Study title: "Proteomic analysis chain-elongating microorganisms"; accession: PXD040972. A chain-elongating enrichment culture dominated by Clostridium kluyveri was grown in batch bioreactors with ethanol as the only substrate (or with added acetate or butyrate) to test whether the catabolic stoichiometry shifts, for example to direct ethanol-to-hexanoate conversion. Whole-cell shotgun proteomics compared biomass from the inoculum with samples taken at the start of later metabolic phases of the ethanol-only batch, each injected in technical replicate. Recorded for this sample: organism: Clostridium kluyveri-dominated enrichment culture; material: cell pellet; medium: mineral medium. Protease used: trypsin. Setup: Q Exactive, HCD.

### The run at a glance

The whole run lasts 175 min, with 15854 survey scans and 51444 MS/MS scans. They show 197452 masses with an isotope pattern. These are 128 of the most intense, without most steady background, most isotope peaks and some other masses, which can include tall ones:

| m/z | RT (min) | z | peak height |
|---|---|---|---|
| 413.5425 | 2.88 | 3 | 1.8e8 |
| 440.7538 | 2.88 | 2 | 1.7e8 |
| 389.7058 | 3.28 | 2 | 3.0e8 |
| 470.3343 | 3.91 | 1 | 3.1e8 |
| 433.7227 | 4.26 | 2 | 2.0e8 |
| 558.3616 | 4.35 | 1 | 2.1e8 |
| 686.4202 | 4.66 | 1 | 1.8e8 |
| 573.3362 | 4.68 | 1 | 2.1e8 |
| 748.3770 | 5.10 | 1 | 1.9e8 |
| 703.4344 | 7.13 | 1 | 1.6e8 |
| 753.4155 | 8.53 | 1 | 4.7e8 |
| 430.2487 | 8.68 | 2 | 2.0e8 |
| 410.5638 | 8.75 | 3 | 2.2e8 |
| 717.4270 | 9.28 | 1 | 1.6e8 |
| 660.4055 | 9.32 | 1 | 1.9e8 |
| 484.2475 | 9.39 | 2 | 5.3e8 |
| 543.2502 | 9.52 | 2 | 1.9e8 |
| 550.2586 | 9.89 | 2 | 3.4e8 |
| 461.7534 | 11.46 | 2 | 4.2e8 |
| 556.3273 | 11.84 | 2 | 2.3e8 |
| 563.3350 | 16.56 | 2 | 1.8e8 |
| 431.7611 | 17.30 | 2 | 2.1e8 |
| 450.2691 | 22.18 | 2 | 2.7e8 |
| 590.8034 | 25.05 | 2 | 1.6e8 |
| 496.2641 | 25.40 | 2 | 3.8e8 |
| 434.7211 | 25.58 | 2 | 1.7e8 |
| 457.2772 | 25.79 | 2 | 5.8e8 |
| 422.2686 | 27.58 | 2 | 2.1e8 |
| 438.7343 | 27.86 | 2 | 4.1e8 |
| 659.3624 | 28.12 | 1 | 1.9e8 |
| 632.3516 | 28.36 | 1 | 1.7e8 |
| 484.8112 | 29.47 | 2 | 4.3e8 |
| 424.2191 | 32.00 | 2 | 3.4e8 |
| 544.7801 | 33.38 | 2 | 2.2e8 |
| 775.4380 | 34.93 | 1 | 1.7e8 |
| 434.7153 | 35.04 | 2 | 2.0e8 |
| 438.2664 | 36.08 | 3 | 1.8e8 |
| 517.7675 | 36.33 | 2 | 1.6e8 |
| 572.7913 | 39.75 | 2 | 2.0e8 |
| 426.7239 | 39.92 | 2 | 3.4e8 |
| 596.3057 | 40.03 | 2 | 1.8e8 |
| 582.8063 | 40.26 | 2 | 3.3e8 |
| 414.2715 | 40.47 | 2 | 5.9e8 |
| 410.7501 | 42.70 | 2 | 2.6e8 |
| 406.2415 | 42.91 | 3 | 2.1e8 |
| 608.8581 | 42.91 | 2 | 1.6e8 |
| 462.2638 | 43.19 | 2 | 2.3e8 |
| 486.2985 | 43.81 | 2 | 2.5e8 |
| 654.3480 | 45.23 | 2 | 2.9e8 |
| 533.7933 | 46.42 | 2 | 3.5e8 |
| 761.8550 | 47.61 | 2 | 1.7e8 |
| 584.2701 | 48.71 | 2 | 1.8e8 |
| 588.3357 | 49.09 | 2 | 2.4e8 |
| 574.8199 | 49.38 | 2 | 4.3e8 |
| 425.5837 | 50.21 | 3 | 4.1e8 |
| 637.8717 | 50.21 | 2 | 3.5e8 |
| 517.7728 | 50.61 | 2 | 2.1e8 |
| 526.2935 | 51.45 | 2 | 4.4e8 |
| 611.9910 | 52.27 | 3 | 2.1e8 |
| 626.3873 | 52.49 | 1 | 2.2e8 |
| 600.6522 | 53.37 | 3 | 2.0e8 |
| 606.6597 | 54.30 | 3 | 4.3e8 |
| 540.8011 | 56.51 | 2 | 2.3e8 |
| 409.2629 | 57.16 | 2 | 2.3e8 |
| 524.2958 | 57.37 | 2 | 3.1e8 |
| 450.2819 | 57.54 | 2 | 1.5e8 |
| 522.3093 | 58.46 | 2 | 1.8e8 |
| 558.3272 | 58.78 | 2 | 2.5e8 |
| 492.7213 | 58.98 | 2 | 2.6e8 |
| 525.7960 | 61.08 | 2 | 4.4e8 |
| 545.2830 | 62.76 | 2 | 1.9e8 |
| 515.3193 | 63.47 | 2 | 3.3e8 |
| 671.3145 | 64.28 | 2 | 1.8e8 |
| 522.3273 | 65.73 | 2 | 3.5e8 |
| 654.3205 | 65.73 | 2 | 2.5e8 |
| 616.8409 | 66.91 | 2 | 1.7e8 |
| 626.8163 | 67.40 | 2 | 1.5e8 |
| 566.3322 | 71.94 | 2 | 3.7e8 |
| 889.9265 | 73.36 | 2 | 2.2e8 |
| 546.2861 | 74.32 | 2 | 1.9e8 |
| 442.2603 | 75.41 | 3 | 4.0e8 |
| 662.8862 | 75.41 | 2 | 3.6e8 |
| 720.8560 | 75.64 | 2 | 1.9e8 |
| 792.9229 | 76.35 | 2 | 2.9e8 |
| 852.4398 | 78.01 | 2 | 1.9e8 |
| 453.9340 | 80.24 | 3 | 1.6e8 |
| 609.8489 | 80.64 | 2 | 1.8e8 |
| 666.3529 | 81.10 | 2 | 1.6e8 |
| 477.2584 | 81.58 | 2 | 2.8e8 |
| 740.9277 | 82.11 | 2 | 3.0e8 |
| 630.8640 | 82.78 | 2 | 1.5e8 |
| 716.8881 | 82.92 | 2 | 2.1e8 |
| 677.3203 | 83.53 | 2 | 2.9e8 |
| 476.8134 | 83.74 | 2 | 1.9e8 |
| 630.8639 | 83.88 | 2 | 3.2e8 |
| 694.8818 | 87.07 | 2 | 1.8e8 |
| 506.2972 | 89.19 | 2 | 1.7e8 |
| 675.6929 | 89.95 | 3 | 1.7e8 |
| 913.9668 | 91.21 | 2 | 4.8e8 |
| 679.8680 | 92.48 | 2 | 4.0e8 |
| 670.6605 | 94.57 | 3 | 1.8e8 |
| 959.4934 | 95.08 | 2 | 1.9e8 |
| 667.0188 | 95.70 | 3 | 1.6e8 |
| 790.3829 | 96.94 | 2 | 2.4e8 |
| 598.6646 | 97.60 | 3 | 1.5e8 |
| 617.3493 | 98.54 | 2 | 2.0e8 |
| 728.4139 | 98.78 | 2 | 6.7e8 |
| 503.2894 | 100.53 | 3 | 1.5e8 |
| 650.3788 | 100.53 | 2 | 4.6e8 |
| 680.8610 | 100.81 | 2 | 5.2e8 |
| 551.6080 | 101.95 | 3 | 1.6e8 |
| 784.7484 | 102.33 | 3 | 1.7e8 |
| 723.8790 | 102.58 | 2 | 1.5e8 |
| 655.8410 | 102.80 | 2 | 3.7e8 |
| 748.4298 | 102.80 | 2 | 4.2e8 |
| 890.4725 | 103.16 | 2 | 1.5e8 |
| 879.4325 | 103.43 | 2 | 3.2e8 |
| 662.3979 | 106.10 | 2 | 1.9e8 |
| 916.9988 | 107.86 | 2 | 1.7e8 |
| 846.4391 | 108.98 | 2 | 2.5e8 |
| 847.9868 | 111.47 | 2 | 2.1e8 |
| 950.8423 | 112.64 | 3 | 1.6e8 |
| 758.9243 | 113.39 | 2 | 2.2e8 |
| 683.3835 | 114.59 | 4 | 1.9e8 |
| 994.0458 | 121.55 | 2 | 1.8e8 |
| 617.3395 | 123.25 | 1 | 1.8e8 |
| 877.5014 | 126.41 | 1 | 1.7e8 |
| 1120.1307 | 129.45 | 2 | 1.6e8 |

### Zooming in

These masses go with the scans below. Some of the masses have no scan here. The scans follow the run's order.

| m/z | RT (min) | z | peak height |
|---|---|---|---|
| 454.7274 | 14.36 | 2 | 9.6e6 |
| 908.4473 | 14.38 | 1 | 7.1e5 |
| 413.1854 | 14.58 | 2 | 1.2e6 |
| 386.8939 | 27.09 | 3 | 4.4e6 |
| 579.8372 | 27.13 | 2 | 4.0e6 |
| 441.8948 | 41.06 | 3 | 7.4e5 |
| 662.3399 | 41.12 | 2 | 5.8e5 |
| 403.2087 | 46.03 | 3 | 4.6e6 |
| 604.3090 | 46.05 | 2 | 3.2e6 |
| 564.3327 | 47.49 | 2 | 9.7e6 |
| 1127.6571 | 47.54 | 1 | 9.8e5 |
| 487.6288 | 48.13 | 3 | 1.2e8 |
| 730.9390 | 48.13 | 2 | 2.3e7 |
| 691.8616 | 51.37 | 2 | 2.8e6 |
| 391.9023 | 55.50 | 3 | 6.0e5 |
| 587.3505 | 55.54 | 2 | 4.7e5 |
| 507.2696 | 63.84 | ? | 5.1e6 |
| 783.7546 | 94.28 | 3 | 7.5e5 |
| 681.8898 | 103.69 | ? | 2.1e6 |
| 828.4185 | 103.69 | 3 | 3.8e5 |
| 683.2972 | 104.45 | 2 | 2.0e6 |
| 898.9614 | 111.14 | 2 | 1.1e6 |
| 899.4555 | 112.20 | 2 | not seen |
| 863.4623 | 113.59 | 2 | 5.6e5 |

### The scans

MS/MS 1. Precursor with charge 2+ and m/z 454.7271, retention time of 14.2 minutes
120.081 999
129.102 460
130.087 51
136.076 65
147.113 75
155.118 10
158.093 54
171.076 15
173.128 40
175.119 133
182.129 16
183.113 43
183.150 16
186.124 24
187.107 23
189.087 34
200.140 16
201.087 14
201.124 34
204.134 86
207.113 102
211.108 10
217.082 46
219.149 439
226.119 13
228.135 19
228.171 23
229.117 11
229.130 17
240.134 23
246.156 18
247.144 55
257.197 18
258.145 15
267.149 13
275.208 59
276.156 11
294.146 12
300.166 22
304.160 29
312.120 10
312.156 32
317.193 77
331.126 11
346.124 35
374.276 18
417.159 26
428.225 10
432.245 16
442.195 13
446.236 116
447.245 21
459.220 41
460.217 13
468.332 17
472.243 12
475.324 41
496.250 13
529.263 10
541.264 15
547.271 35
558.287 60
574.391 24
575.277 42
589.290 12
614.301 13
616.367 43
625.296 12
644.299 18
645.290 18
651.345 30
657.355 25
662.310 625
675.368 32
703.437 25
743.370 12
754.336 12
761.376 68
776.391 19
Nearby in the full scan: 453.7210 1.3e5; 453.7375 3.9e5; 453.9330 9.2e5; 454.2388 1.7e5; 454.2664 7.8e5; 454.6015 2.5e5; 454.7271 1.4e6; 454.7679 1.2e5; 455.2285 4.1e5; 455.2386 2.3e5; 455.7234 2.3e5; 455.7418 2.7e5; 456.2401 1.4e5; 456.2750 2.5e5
Sequence: FVSEEAAR [0.99]
Peak labels: 120.081 = immonium F, 158.093 = y1-NH3, 175.119 = y1, 187.107 = internal-VS, 189.087 = internal-SE-CO, 201.087 = internal-EA, 217.082 = internal-SE, 219.149 = a2, 229.130 = b2-H2O, 246.156 = y2, 247.144 = b2, 300.166 = y3-NH3, 317.193 = y3, 346.124 = internal-SEE, 417.159 = internal-SEEA, 428.225 = y4-H2O, 446.236 = y4, 575.277 = y5, 644.299 = y6-H2O, 645.290 = b6-H2O, 662.310 = y6, 743.370 = y7-H2O, 761.376 = y7

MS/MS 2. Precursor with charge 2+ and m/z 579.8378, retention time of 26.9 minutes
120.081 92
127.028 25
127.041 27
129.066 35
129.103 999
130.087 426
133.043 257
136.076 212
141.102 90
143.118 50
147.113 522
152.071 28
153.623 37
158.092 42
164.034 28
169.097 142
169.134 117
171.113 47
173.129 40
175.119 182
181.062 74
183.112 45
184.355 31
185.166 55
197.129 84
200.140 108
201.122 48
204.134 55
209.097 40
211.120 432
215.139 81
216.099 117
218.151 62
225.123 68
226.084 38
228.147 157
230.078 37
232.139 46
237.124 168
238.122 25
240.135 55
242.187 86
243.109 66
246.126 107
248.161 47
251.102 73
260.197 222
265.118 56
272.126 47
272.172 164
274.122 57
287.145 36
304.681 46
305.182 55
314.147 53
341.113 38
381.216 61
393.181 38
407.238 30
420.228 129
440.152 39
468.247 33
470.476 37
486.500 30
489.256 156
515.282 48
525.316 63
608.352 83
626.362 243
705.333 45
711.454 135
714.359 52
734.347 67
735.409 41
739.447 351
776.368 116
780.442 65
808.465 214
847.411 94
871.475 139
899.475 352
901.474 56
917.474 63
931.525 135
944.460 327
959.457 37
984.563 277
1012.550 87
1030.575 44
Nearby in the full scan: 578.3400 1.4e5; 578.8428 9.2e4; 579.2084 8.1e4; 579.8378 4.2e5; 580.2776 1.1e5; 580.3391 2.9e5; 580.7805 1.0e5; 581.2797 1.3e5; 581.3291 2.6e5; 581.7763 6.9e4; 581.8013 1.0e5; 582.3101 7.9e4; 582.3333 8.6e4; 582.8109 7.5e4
Sequence: ARPVTTLC[Carbamidomethyl]IK [0.99]
Peak labels: 129.103 = y1-H2O, 130.087 = y1-NH3, 133.043 = immonium C(cam), 147.113 = y1, 211.120 = b2-NH3, 228.147 = b2, 242.187 = y2-H2O, 260.197 = y2, 304.681 = b6-H2O 2+, 407.238 = b4-NH3, 420.228 = y3, 525.316 = b5, 608.352 = b6-H2O, 626.362 = b6, 711.454 = a7, 735.409 = y6, 739.447 = b7, 899.475 = b8, 931.525 = y8

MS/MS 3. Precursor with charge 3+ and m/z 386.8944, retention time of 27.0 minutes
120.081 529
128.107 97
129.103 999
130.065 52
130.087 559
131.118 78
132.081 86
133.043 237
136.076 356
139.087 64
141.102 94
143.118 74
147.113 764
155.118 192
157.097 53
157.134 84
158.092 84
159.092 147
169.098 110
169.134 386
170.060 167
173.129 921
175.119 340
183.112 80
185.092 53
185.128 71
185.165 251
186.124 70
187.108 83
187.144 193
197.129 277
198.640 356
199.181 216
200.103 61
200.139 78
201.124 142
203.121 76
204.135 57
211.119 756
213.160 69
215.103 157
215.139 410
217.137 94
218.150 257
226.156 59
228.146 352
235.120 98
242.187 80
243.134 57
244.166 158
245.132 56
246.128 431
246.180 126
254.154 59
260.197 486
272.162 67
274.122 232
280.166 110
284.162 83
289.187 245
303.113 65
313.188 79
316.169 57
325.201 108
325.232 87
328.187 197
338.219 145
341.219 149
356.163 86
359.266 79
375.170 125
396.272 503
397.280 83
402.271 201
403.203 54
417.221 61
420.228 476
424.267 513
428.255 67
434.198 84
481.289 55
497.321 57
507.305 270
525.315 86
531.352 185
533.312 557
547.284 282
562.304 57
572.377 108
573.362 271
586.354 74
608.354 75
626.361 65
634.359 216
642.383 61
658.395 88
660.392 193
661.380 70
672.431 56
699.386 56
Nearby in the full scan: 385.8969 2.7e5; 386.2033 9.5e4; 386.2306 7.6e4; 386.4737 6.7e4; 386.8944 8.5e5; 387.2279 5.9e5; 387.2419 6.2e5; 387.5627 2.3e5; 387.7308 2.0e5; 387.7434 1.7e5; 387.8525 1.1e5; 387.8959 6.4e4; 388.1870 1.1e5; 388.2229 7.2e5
The same neutral mass as scan 2, at another charge and at about the same time. The peaks in common include that scan's b2, b5, b6, y1, y2 and y3.
Sequence: ARPVTTLC[Carbamidomethyl]IK [0.99]
Peak labels: 129.103 = y1-H2O, 130.087 = y1-NH3, 133.043 = immonium C(cam), 147.113 = y1, 211.119 = b2-NH3, 228.146 = b2, 242.187 = y2-H2O, 254.154 = b5-H2O 2+, 260.197 = y2, 325.201 = b3, 375.170 = internal-TLC[Carbamidomethyl], 396.272 = a4, 403.203 = y3-NH3, 420.228 = y3, 424.267 = b4, 497.321 = a5, 507.305 = b5-H2O, 525.315 = b5, 533.312 = y4, 608.354 = b6-H2O, 626.361 = b6, 634.359 = y5

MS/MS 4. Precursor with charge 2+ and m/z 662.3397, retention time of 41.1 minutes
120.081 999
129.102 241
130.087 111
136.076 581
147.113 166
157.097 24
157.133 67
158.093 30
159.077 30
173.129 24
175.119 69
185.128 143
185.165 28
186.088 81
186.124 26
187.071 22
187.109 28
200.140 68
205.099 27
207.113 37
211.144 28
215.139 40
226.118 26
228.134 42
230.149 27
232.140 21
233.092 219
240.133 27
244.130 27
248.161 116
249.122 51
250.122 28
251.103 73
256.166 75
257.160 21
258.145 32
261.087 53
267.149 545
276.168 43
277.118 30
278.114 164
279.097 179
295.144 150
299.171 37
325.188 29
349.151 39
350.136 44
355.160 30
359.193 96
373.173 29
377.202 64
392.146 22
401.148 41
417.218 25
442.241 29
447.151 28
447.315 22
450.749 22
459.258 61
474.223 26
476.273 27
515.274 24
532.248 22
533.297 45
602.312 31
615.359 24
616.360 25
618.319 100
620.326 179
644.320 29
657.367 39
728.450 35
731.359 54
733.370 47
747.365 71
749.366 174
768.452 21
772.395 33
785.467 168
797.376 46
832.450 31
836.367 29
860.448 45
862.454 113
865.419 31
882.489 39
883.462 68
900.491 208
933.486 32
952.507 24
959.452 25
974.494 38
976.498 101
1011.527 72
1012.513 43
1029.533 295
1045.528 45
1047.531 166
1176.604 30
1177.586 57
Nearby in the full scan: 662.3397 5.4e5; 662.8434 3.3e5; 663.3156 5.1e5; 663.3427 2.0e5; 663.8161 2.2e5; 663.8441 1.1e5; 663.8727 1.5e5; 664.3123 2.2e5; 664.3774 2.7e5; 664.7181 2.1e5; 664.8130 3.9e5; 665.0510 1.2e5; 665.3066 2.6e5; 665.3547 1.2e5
Sequence: FFEN[Deamidated]GIRPSQK [0.99]
Peak labels: 120.081 = immonium F, 129.102 = y1-H2O, 130.087 = y1-NH3, 147.113 = y1, 257.160 = y2-H2O, 258.145 = y2-NH3, 267.149 = a2, 295.144 = b2, 392.146 = internal-FEN[Deamidated], 442.241 = y8-NH3 2+, 450.749 = y8 2+, 459.258 = y4, 515.274 = y9 2+, 615.359 = y5, 728.450 = y6, 785.467 = y7, 865.419 = b7, 882.489 = y8-H2O, 883.462 = y8-NH3, 900.491 = y8, 1011.527 = y9-H2O, 1012.513 = y9-NH3, 1029.533 = y9, 1176.604 = y10

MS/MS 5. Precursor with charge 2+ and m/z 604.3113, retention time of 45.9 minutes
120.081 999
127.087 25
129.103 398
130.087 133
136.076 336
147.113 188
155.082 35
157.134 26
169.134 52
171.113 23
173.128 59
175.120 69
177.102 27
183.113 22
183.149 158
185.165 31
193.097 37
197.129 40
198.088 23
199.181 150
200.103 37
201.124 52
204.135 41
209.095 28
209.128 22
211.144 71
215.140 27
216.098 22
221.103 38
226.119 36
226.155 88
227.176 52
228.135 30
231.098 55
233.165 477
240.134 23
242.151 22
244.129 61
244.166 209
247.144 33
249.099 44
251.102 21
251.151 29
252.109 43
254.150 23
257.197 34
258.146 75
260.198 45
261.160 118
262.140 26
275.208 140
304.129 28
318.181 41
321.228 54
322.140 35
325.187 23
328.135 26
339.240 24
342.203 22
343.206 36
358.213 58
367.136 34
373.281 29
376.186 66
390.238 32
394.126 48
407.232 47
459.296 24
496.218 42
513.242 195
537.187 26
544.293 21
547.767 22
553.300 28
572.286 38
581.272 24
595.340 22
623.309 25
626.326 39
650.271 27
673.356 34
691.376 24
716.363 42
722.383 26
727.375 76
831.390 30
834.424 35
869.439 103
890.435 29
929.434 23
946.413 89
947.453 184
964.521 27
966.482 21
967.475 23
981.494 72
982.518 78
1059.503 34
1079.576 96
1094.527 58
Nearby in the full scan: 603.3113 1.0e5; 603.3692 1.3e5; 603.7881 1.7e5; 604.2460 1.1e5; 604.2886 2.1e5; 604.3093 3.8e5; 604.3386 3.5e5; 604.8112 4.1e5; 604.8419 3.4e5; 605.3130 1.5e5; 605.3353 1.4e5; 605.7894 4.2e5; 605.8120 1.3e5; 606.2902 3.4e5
Sequence: IFGYTIHNDK [0.99]
Peak labels: 120.081 = immonium F, 129.103 = y1-H2O, 130.087 = y1-NH3, 136.076 = immonium Y, 147.113 = y1, 197.129 = internal-TI-H2O, 215.140 = internal-TI, 233.165 = a2, 244.129 = y2-H2O, 251.151 = internal-IH, 252.109 = internal-HN, 261.160 = b2, 262.140 = y2, 304.129 = internal-GYT-H2O, 318.181 = b3, 322.140 = internal-GYT, 367.136 = internal-HND, 376.186 = y3, 496.218 = y4-NH3, 513.242 = y4, 547.767 = y9 2+, 626.326 = y5, 727.375 = y6, 890.435 = y7, 947.453 = y8, 1094.527 = y9

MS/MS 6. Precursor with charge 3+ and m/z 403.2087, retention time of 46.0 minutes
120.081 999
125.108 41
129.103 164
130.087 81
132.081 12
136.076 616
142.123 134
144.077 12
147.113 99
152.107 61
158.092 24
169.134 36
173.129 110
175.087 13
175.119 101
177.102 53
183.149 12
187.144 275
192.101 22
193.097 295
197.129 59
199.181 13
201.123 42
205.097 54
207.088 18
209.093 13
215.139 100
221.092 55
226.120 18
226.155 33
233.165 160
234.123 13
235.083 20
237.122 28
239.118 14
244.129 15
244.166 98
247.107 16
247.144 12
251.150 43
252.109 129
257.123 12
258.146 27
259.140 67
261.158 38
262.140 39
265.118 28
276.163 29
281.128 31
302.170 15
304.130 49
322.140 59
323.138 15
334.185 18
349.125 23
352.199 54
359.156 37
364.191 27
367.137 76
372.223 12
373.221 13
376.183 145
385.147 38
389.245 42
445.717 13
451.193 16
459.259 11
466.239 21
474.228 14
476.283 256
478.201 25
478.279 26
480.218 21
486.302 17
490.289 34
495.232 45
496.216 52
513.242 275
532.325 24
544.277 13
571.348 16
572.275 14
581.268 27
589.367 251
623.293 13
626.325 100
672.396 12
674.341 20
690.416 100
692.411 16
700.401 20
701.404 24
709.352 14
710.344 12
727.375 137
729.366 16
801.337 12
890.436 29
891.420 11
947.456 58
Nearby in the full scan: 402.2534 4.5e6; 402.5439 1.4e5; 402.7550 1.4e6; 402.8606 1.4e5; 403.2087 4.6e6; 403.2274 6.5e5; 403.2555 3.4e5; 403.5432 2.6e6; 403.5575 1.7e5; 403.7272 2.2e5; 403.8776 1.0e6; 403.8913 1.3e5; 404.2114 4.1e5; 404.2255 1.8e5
Same neutral mass as scan 5, at another charge and at about the same time. Shared peaks include that scan's y1, y2, y3, y4, y5, y6, y7 and y8.
Sequence: IFGYTIHNDK [0.99]
Peak labels: 120.081 = immonium F, 129.103 = y1-H2O, 130.087 = y1-NH3, 136.076 = immonium Y, 147.113 = y1, 177.102 = internal-FG-CO, 187.144 = internal-TI-CO, 193.097 = internal-GY-CO, 197.129 = internal-TI-H2O, 205.097 = internal-FG, 215.139 = internal-TI, 221.092 = internal-GY, 233.165 = a2, 237.122 = internal-YT-CO, 244.129 = y2-H2O, 247.107 = internal-YT-H2O, 251.150 = internal-IH, 252.109 = internal-HN, 257.123 = y4 2+, 261.158 = b2, 262.140 = y2, 265.118 = internal-YT, 304.130 = internal-GYT-H2O, 322.140 = internal-GYT, 334.185 = internal-TIH-H2O, 352.199 = internal-TIH, 359.156 = y3-NH3, 364.191 = y6 2+, 367.137 = internal-HND, 376.183 = y3, 445.717 = y7 2+, 466.239 = internal-TIHN, 474.228 = y8 2+, 480.218 = internal-IHND, 495.232 = y4-H2O, 496.216 = y4-NH3, 513.242 = y4, 626.325 = y5, 709.352 = y6-H2O, 710.344 = y6-NH3, 727.375 = y6, 890.436 = y7, 947.456 = y8

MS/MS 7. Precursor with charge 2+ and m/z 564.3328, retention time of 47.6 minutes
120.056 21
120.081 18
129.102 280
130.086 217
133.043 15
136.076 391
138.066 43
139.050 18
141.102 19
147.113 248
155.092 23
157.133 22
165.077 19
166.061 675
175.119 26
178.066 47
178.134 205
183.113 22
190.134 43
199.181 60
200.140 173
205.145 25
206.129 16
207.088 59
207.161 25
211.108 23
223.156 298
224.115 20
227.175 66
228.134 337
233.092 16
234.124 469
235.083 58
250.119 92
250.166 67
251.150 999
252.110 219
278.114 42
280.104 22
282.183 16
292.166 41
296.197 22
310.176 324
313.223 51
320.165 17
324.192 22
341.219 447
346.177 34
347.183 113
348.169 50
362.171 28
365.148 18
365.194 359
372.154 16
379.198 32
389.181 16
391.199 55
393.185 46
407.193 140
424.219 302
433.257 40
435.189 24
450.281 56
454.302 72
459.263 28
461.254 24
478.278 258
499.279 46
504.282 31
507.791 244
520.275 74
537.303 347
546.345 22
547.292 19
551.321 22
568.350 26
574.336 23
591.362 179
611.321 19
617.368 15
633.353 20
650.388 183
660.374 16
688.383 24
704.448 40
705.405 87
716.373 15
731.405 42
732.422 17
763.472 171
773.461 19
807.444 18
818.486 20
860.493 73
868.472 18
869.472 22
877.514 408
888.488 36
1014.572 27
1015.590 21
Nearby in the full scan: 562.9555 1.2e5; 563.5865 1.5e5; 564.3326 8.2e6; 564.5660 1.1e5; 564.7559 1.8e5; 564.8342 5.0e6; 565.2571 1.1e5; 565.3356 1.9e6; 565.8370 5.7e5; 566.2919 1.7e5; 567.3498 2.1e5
Sequence: IHNLILNYK [0.99]
Peak labels: 129.102 = y1-H2O, 130.086 = y1-NH3, 136.076 = immonium Y, 147.113 = y1, 199.181 = internal-LI-CO, 200.140 = internal-NL-CO, 223.156 = a2, 224.115 = internal-HN-CO, 227.175 = internal-LI, 228.134 = internal-NL, 250.119 = internal-NY-CO, 251.150 = b2, 252.110 = internal-HN, 278.114 = internal-NY, 292.166 = y2-H2O, 310.176 = y2, 341.219 = internal-NLI, 347.183 = b3-H2O, 348.169 = b3-NH3, 365.194 = b3, 391.199 = internal-LNY, 407.193 = y3-NH3, 424.219 = y3, 450.281 = a4, 454.302 = internal-NLIL, 461.254 = b4-NH3, 478.278 = b4, 499.279 = y8-NH3 2+, 504.282 = internal-ILNY, 507.791 = y8 2+, 520.275 = y4-NH3, 537.303 = y4, 574.336 = b5-NH3, 591.362 = b5, 650.388 = y5, 704.448 = b6, 763.472 = y6, 818.486 = b7, 860.493 = y7-NH3, 877.514 = y7, 1014.572 = y8

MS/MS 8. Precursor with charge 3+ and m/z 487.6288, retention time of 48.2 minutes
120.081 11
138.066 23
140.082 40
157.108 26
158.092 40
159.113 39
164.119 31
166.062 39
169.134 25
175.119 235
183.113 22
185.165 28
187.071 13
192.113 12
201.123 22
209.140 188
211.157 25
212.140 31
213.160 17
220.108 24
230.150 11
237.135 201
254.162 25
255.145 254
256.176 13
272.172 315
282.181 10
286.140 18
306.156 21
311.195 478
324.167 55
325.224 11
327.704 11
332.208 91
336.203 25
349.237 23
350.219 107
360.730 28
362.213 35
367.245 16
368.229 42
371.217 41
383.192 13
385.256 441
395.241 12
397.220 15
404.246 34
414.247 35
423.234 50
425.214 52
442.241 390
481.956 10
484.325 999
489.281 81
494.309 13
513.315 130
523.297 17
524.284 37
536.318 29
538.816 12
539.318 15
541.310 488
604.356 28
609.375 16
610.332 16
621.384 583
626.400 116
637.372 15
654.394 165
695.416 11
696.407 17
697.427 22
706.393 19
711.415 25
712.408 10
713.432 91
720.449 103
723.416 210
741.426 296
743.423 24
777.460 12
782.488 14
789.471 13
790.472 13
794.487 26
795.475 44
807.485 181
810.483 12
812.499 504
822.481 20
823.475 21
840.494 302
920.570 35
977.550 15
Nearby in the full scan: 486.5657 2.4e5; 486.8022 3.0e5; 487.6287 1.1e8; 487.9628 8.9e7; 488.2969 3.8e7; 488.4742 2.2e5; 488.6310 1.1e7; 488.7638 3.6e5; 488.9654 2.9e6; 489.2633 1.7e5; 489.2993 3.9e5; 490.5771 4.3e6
Sequence: RVGEVISVHVIPR [0.99]
Peak labels: 120.081 = b2-NH3 2+, 157.108 = y1-H2O, 158.092 = y1-NH3, 175.119 = y1, 183.113 = internal-IS-H2O, 185.165 = internal-VI-CO, 187.071 = internal-GE, 201.123 = internal-IS, 209.140 = internal-VH-CO, 213.160 = internal-VI, 237.135 = internal-VH, 254.162 = y2-H2O, 255.145 = y2-NH3, 256.176 = b2, 272.172 = y2, 286.140 = internal-VGE, 306.156 = internal-SVH-H2O, 311.195 = y5 2+, 324.167 = internal-SVH, 327.704 = b6 2+, 336.203 = internal-VHV, 350.219 = internal-HVI, 360.730 = y6 2+, 362.213 = b7-H2O 2+, 367.245 = y3-H2O, 368.229 = y3-NH3, 371.217 = b7 2+, 385.256 = y3, 395.241 = y7-H2O 2+, 404.246 = y7 2+, 414.247 = a4, 423.234 = internal-SVHV, 425.214 = b4-NH3, 442.241 = b4, 481.956 = parent-NH3 3+, 484.325 = y4, 489.281 = b9 2+, 513.315 = a5, 523.297 = b5-H2O, 524.284 = b5-NH3, 538.816 = b10 2+, 539.318 = b10 2+ isotope, 541.310 = b5, 604.356 = y5-NH3, 621.384 = y5, 626.400 = a6, 637.372 = b6-NH3, 654.394 = b6, 713.432 = a7, 720.449 = y6, 723.416 = b7-H2O, 741.426 = b7, 789.471 = y7-H2O, 807.485 = y7, 812.499 = a8, 822.481 = b8-H2O, 823.475 = b8-NH3, 840.494 = b8, 920.570 = y8, 977.550 = b9

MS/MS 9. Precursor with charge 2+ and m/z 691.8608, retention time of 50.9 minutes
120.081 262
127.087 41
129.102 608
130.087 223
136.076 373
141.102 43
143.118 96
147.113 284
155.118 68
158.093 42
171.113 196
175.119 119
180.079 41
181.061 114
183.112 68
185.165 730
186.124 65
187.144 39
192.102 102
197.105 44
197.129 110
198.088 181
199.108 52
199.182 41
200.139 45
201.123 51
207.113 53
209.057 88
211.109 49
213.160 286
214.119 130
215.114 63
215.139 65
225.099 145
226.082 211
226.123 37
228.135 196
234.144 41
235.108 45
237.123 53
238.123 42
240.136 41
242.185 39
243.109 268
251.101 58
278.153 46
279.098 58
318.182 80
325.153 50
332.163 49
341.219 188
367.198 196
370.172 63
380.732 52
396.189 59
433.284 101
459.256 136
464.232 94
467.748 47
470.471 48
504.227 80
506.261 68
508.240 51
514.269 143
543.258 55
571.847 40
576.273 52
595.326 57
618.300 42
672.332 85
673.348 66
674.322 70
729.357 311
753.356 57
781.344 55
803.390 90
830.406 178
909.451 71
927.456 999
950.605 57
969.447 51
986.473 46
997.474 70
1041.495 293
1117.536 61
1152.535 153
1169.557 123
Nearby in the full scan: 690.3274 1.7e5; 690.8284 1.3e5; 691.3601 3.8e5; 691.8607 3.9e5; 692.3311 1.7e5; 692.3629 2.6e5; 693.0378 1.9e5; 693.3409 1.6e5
Sequence: unknown

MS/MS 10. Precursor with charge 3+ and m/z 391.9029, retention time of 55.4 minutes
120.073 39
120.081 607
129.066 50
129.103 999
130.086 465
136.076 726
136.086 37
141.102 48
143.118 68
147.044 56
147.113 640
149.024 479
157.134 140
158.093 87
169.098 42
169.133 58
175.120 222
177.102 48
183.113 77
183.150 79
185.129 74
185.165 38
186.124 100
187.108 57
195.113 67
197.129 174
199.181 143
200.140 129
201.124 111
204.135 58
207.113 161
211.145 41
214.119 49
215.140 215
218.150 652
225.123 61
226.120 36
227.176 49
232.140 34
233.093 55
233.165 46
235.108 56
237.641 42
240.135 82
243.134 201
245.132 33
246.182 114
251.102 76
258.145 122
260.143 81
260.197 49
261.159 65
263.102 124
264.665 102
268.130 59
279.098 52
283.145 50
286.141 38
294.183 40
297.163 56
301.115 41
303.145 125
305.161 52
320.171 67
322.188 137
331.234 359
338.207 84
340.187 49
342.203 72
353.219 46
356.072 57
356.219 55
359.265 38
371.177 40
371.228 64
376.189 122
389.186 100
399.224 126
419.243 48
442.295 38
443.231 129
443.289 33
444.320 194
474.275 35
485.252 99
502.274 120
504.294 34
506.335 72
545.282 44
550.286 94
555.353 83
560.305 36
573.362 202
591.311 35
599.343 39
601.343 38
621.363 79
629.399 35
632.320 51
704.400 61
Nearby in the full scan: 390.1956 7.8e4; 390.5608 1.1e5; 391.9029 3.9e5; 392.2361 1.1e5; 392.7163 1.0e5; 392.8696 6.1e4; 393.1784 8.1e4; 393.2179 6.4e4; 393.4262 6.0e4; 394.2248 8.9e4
Sequence: MKELVEIIAK [0.98]
Peak labels: 129.103 = y1-H2O, 130.086 = y1-NH3, 147.113 = y1, 200.140 = y2-H2O, 201.124 = y2-NH3, 218.150 = y2, 260.143 = b2, 331.234 = y3, 338.207 = internal-EII-H2O, 342.203 = internal-ELV, 353.219 = internal-KEL-H2O, 356.219 = internal-EII, 371.177 = b3-H2O, 371.228 = internal-KEL, 389.186 = b3, 444.320 = y4, 474.275 = a4, 502.274 = b4, 555.353 = y5-H2O, 573.362 = y5, 601.343 = b5

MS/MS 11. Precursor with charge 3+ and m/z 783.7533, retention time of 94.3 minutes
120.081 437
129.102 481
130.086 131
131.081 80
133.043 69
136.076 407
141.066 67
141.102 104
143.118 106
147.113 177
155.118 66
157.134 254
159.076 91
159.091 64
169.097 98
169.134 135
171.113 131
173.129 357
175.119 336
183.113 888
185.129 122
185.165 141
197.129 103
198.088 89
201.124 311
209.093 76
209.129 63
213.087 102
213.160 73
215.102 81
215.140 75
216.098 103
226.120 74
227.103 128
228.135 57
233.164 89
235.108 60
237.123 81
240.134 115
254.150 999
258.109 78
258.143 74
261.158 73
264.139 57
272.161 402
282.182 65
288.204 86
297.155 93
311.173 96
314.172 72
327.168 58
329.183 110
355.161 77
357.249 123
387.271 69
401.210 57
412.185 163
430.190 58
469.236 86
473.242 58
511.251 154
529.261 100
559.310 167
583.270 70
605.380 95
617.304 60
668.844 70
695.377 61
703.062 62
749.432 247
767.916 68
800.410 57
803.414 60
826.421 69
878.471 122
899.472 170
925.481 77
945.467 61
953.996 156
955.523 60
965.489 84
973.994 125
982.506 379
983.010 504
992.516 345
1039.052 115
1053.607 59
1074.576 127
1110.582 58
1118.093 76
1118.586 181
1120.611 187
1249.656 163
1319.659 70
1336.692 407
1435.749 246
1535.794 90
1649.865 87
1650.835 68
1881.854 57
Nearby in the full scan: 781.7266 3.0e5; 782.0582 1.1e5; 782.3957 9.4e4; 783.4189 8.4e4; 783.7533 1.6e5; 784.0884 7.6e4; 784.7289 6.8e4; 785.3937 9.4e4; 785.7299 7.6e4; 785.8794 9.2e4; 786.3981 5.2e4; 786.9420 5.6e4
Sequence: ISALGGTVDVVSEKNEGSAFVIR selected as M+1 [0.99]
Peak labels: 120.081 = immonium F, 131.081 = internal-SA-CO, 141.066 = internal-SA-H2O, 143.118 = internal-LG-CO, 157.134 = internal-AL-CO, 159.076 = internal-SA, 171.113 = internal-LG, 173.129 = a2, 175.119 = y1, 183.113 = b2-H2O, 185.129 = internal-AL, 185.165 = internal-VI-CO, 198.088 = internal-GGT-H2O, 201.124 = b2, 213.160 = internal-VI, 215.102 = internal-VD, 216.098 = internal-GGT, 228.135 = internal-LGG, 240.134 = internal-EK-H2O, 254.150 = b3-H2O, 258.143 = internal-EK, 272.161 = b3, 288.204 = y2, 314.172 = internal-VDV, 329.183 = internal-SALG, 387.271 = y3, 605.380 = y5, 668.844 = y12 2+, 749.432 = y7, 767.916 = y14 2+, 800.410 = b16 2+, 878.471 = y8, 925.481 = y17 2+, 945.467 = y18-NH3 2+, 953.996 = y18 2+, 973.994 = y19-NH3 2+, 982.506 = y19 2+, 983.010 = y19 2+ isotope, 992.516 = y9, 1039.052 = y20 2+, 1074.576 = y21 2+, 1118.093 = y22 2+, 1118.586 = y22 2+ isotope, 1120.611 = y10, 1249.656 = y11, 1319.659 = y12-NH3, 1336.692 = y12, 1435.749 = y13, 1649.865 = y15

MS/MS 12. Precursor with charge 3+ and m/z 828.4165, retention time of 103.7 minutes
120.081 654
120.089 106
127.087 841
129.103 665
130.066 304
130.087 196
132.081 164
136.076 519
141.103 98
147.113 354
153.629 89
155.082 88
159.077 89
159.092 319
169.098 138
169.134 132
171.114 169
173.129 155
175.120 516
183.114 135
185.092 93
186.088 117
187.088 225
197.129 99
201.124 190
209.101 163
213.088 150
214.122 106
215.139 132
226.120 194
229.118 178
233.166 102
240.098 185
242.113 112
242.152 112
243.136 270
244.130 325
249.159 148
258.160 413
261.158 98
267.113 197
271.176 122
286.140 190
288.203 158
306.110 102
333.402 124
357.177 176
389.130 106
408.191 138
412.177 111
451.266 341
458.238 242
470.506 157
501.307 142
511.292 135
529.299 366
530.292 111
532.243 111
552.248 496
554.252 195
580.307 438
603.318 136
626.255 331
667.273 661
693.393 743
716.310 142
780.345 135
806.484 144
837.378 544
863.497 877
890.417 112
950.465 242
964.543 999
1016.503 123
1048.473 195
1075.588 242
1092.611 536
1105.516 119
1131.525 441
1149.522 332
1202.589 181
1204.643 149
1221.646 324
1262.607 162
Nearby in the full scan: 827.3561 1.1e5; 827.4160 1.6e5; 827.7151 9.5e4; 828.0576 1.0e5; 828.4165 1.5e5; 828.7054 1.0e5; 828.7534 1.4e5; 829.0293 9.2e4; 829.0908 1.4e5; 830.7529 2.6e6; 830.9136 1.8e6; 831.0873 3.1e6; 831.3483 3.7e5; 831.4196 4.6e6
Sequence: KDSVVSC[Carbamidomethyl]GGSATLEQTGILEYLR [0.99]
Peak labels: 136.076 = immonium Y, 159.077 = internal-SA, 171.114 = internal-GI, 175.120 = y1, 197.129 = internal-TL-H2O, 215.139 = internal-TL, 226.120 = b2-H2O, 243.136 = internal-LE, 244.130 = b2, 271.176 = y2-NH3, 288.203 = y2, 408.191 = b8-H2O 2+, 451.266 = y3, 501.307 = a5, 511.292 = b5-H2O, 529.299 = b5, 580.307 = y4, 693.393 = y5, 806.484 = y6, 863.497 = y7, 890.417 = b9, 964.543 = y8, 1048.473 = b11, 1075.588 = y9-NH3, 1092.611 = y9, 1131.525 = b12-H2O, 1149.522 = b12, 1204.643 = y10-NH3, 1221.646 = y10, 1262.607 = b13

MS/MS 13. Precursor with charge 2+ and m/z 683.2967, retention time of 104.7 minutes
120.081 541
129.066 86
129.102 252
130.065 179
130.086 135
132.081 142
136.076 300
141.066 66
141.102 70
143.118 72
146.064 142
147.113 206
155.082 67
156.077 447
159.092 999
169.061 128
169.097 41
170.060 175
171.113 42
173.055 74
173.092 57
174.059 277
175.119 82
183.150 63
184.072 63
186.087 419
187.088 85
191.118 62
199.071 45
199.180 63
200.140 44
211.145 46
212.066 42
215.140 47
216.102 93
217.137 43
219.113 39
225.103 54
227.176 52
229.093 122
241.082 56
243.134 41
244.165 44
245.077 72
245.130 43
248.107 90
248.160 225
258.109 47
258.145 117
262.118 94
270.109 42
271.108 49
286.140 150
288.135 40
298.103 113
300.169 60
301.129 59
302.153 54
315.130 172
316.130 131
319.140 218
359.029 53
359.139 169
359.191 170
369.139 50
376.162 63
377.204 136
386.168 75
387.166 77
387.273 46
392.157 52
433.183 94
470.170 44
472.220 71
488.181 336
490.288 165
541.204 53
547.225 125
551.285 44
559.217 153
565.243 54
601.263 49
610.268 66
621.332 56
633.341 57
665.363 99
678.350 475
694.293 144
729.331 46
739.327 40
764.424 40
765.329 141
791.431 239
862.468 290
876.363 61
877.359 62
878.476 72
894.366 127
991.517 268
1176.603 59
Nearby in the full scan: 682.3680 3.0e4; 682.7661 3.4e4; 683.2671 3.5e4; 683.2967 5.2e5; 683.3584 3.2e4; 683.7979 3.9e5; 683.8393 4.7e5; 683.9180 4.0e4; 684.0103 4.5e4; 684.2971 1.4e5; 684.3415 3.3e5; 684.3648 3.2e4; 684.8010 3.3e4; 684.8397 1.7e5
Sequence: DGLWEAFNNYH [0.99]
Peak labels: 120.081 = immonium F, 136.076 = immonium Y, 156.077 = y1, 159.092 = immonium W, 173.055 = b2, 258.145 = a3, 286.140 = b3, 301.129 = y2-H2O, 319.140 = y2, 376.162 = internal-FNN, 387.166 = internal-WEA, 392.157 = internal-NNY, 433.183 = y3, 472.220 = b4, 547.225 = y4, 601.263 = b5, 694.293 = y5, 765.329 = y6, 876.363 = y7-H2O, 877.359 = y7-H2O isotope, 894.366 = y7

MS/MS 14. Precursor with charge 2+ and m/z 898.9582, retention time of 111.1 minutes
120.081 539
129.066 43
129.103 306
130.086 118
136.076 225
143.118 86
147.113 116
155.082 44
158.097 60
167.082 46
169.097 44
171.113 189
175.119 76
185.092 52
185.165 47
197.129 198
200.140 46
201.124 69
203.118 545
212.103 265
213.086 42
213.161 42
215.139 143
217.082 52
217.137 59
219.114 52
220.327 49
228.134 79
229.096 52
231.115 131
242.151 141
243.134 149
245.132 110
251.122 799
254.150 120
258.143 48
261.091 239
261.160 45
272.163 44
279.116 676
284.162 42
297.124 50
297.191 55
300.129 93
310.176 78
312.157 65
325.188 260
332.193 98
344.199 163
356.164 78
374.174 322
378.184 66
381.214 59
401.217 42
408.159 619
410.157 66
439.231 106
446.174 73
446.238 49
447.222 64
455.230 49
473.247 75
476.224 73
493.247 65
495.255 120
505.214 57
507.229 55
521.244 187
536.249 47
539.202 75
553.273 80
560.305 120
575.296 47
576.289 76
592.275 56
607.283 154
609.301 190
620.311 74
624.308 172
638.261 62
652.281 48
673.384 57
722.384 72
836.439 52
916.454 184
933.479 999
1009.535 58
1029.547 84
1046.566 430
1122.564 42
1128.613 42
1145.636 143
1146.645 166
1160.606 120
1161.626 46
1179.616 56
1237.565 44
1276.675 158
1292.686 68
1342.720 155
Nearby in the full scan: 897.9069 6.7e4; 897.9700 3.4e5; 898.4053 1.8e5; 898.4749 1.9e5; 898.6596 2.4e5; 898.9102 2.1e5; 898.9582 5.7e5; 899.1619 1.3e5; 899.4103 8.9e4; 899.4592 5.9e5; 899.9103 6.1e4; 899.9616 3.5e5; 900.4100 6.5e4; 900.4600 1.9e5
Sequence: FMEIMVLPNINNAYK [0.99]
Peak labels: 120.081 = immonium F, 129.103 = y1-H2O, 130.086 = y1-NH3, 136.076 = immonium Y, 147.113 = y1, 185.165 = internal-VL-CO, 200.140 = internal-NI-CO, 212.103 = internal-PN, 213.161 = internal-VL, 215.139 = internal-EI-CO, 217.137 = internal-IM-CO, 228.134 = internal-NI, 229.096 = internal-NN, 231.115 = internal-MV, 243.134 = internal-EI, 245.132 = internal-IM, 251.122 = a2, 261.091 = internal-ME, 279.116 = b2, 300.129 = internal-NNA, 310.176 = y2, 325.188 = internal-LPN, 344.199 = internal-IMV, 356.164 = internal-MEI-H2O, 374.174 = internal-MEI, 381.214 = y3, 408.159 = b3, 439.231 = internal-PNIN, 473.247 = internal-EIMV, 493.247 = a4, 495.255 = y4, 505.214 = internal-MEIM, 521.244 = b4, 553.273 = internal-PNINN, 592.275 = y5-NH3, 609.301 = y5, 624.308 = internal-PNINNA, 652.281 = b5, 722.384 = y6, 916.454 = y8-NH3, 933.479 = y8, 1029.547 = y9-NH3, 1046.566 = y9, 1128.613 = y10-NH3, 1145.636 = y10, 1146.645 = y10 isotope, 1276.675 = y11

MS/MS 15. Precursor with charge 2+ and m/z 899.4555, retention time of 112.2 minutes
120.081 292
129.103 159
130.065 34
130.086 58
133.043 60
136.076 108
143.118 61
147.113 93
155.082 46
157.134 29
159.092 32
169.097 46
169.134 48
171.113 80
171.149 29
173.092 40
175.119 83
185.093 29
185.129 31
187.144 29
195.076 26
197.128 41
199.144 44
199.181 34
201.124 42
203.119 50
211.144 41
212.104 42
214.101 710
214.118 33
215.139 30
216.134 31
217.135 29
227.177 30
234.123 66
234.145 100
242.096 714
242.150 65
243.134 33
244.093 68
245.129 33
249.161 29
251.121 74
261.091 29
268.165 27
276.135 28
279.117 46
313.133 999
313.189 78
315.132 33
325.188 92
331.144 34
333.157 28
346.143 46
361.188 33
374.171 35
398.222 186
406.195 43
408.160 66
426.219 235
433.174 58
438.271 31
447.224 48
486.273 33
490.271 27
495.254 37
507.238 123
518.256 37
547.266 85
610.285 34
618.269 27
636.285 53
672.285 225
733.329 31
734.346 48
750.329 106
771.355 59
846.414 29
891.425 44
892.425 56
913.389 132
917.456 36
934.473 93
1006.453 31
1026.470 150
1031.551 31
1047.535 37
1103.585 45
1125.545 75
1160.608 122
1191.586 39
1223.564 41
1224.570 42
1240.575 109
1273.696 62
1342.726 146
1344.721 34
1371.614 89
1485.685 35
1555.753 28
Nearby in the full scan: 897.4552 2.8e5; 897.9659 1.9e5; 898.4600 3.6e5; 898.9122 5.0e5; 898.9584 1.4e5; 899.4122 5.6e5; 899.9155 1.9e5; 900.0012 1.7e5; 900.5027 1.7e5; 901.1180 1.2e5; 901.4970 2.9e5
Sequence: FMEIMVLPNIN[Deamidated]NAYK [0.35]; other [0.65]
Peak labels: 120.081 = immonium F, 129.103 = y1-H2O, 130.086 = y1-NH3, 136.076 = immonium Y, 147.113 = y1, 251.121 = a2, 279.117 = b2, 408.160 = b3, 495.254 = y4, 610.285 = y5, 934.473 = y8

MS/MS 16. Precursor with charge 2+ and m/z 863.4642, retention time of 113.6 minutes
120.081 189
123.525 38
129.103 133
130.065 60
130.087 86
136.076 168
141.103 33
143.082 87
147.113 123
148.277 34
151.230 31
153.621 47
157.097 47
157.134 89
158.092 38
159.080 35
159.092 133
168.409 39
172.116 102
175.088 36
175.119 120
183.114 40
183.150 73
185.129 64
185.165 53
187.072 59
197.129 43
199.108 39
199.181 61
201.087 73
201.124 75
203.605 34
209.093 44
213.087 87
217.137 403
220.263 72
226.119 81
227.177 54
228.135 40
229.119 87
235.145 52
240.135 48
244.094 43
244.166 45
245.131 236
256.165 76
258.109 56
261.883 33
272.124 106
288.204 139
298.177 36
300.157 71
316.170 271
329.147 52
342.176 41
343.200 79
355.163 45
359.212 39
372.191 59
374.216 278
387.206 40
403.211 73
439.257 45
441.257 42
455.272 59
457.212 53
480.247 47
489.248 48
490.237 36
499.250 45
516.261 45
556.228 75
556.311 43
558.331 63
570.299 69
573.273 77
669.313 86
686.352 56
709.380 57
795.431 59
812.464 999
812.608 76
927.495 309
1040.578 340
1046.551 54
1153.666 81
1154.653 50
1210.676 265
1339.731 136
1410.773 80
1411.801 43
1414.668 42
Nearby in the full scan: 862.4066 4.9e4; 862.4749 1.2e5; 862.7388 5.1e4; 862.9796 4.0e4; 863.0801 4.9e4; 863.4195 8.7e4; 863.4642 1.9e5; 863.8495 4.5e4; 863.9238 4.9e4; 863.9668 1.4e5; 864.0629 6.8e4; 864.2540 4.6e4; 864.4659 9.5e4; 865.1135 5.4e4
Sequence: MLAAEGLIDPLLDAGAR [0.99]
Peak labels: 143.082 = internal-AA, 157.134 = internal-LA-CO, 158.092 = y1-NH3, 175.119 = y1, 185.129 = internal-LA, 187.072 = internal-EG, 199.181 = internal-LI-CO, 201.087 = internal-AE, 201.124 = internal-ID-CO, 213.087 = internal-DP, 217.137 = a2, 227.177 = internal-LI, 229.119 = internal-ID, 244.094 = internal-DAG, 245.131 = b2, 256.165 = internal-LAA, 258.109 = internal-AEG, 272.124 = internal-AAE, 300.157 = internal-EGL, 316.170 = b3, 329.147 = internal-AAEG, 359.212 = a4, 374.216 = y4, 387.206 = b4, 439.257 = internal-LIDP, 489.248 = y5, 573.273 = b6, 686.352 = b7, 795.431 = y8-NH3, 812.464 = y8, 927.495 = y9, 1040.578 = y10, 1153.666 = y11, 1210.676 = y12, 1339.731 = y13, 1410.773 = y14

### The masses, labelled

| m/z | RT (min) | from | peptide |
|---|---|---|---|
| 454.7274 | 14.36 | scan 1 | FVSEEAAR |
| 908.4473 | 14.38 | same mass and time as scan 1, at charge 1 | FVSEEAAR |
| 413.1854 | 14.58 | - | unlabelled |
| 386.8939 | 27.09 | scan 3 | ARPVTTLC[Carbamidomethyl]IK |
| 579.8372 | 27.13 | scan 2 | ARPVTTLC[Carbamidomethyl]IK |
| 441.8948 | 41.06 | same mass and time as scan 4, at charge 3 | FFEN[Deamidated]GIRPSQK |
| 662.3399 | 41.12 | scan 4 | FFEN[Deamidated]GIRPSQK |
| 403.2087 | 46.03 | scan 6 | IFGYTIHNDK |
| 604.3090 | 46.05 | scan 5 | IFGYTIHNDK |
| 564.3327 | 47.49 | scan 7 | IHNLILNYK |
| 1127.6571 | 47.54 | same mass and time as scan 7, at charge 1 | IHNLILNYK |
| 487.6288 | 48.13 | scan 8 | RVGEVISVHVIPR |
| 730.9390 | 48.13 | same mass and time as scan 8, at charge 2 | RVGEVISVHVIPR |
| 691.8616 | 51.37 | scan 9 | unlabelled |
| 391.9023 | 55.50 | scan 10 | MKELVEIIAK |
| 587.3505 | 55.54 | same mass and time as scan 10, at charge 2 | MKELVEIIAK |
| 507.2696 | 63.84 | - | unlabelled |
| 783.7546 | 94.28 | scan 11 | ISALGGTVDVVSEKNEGSAFVIR selected as M+1 |
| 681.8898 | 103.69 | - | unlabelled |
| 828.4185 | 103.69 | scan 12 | KDSVVSC[Carbamidomethyl]GGSATLEQTGILEYLR |
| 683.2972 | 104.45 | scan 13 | DGLWEAFNNYH |
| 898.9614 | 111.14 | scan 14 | FMEIMVLPNINNAYK |
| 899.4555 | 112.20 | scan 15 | FMEIMVLPNIN[Deamidated]NAYK (only a guess) |
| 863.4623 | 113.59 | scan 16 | MLAAEGLIDPLLDAGAR |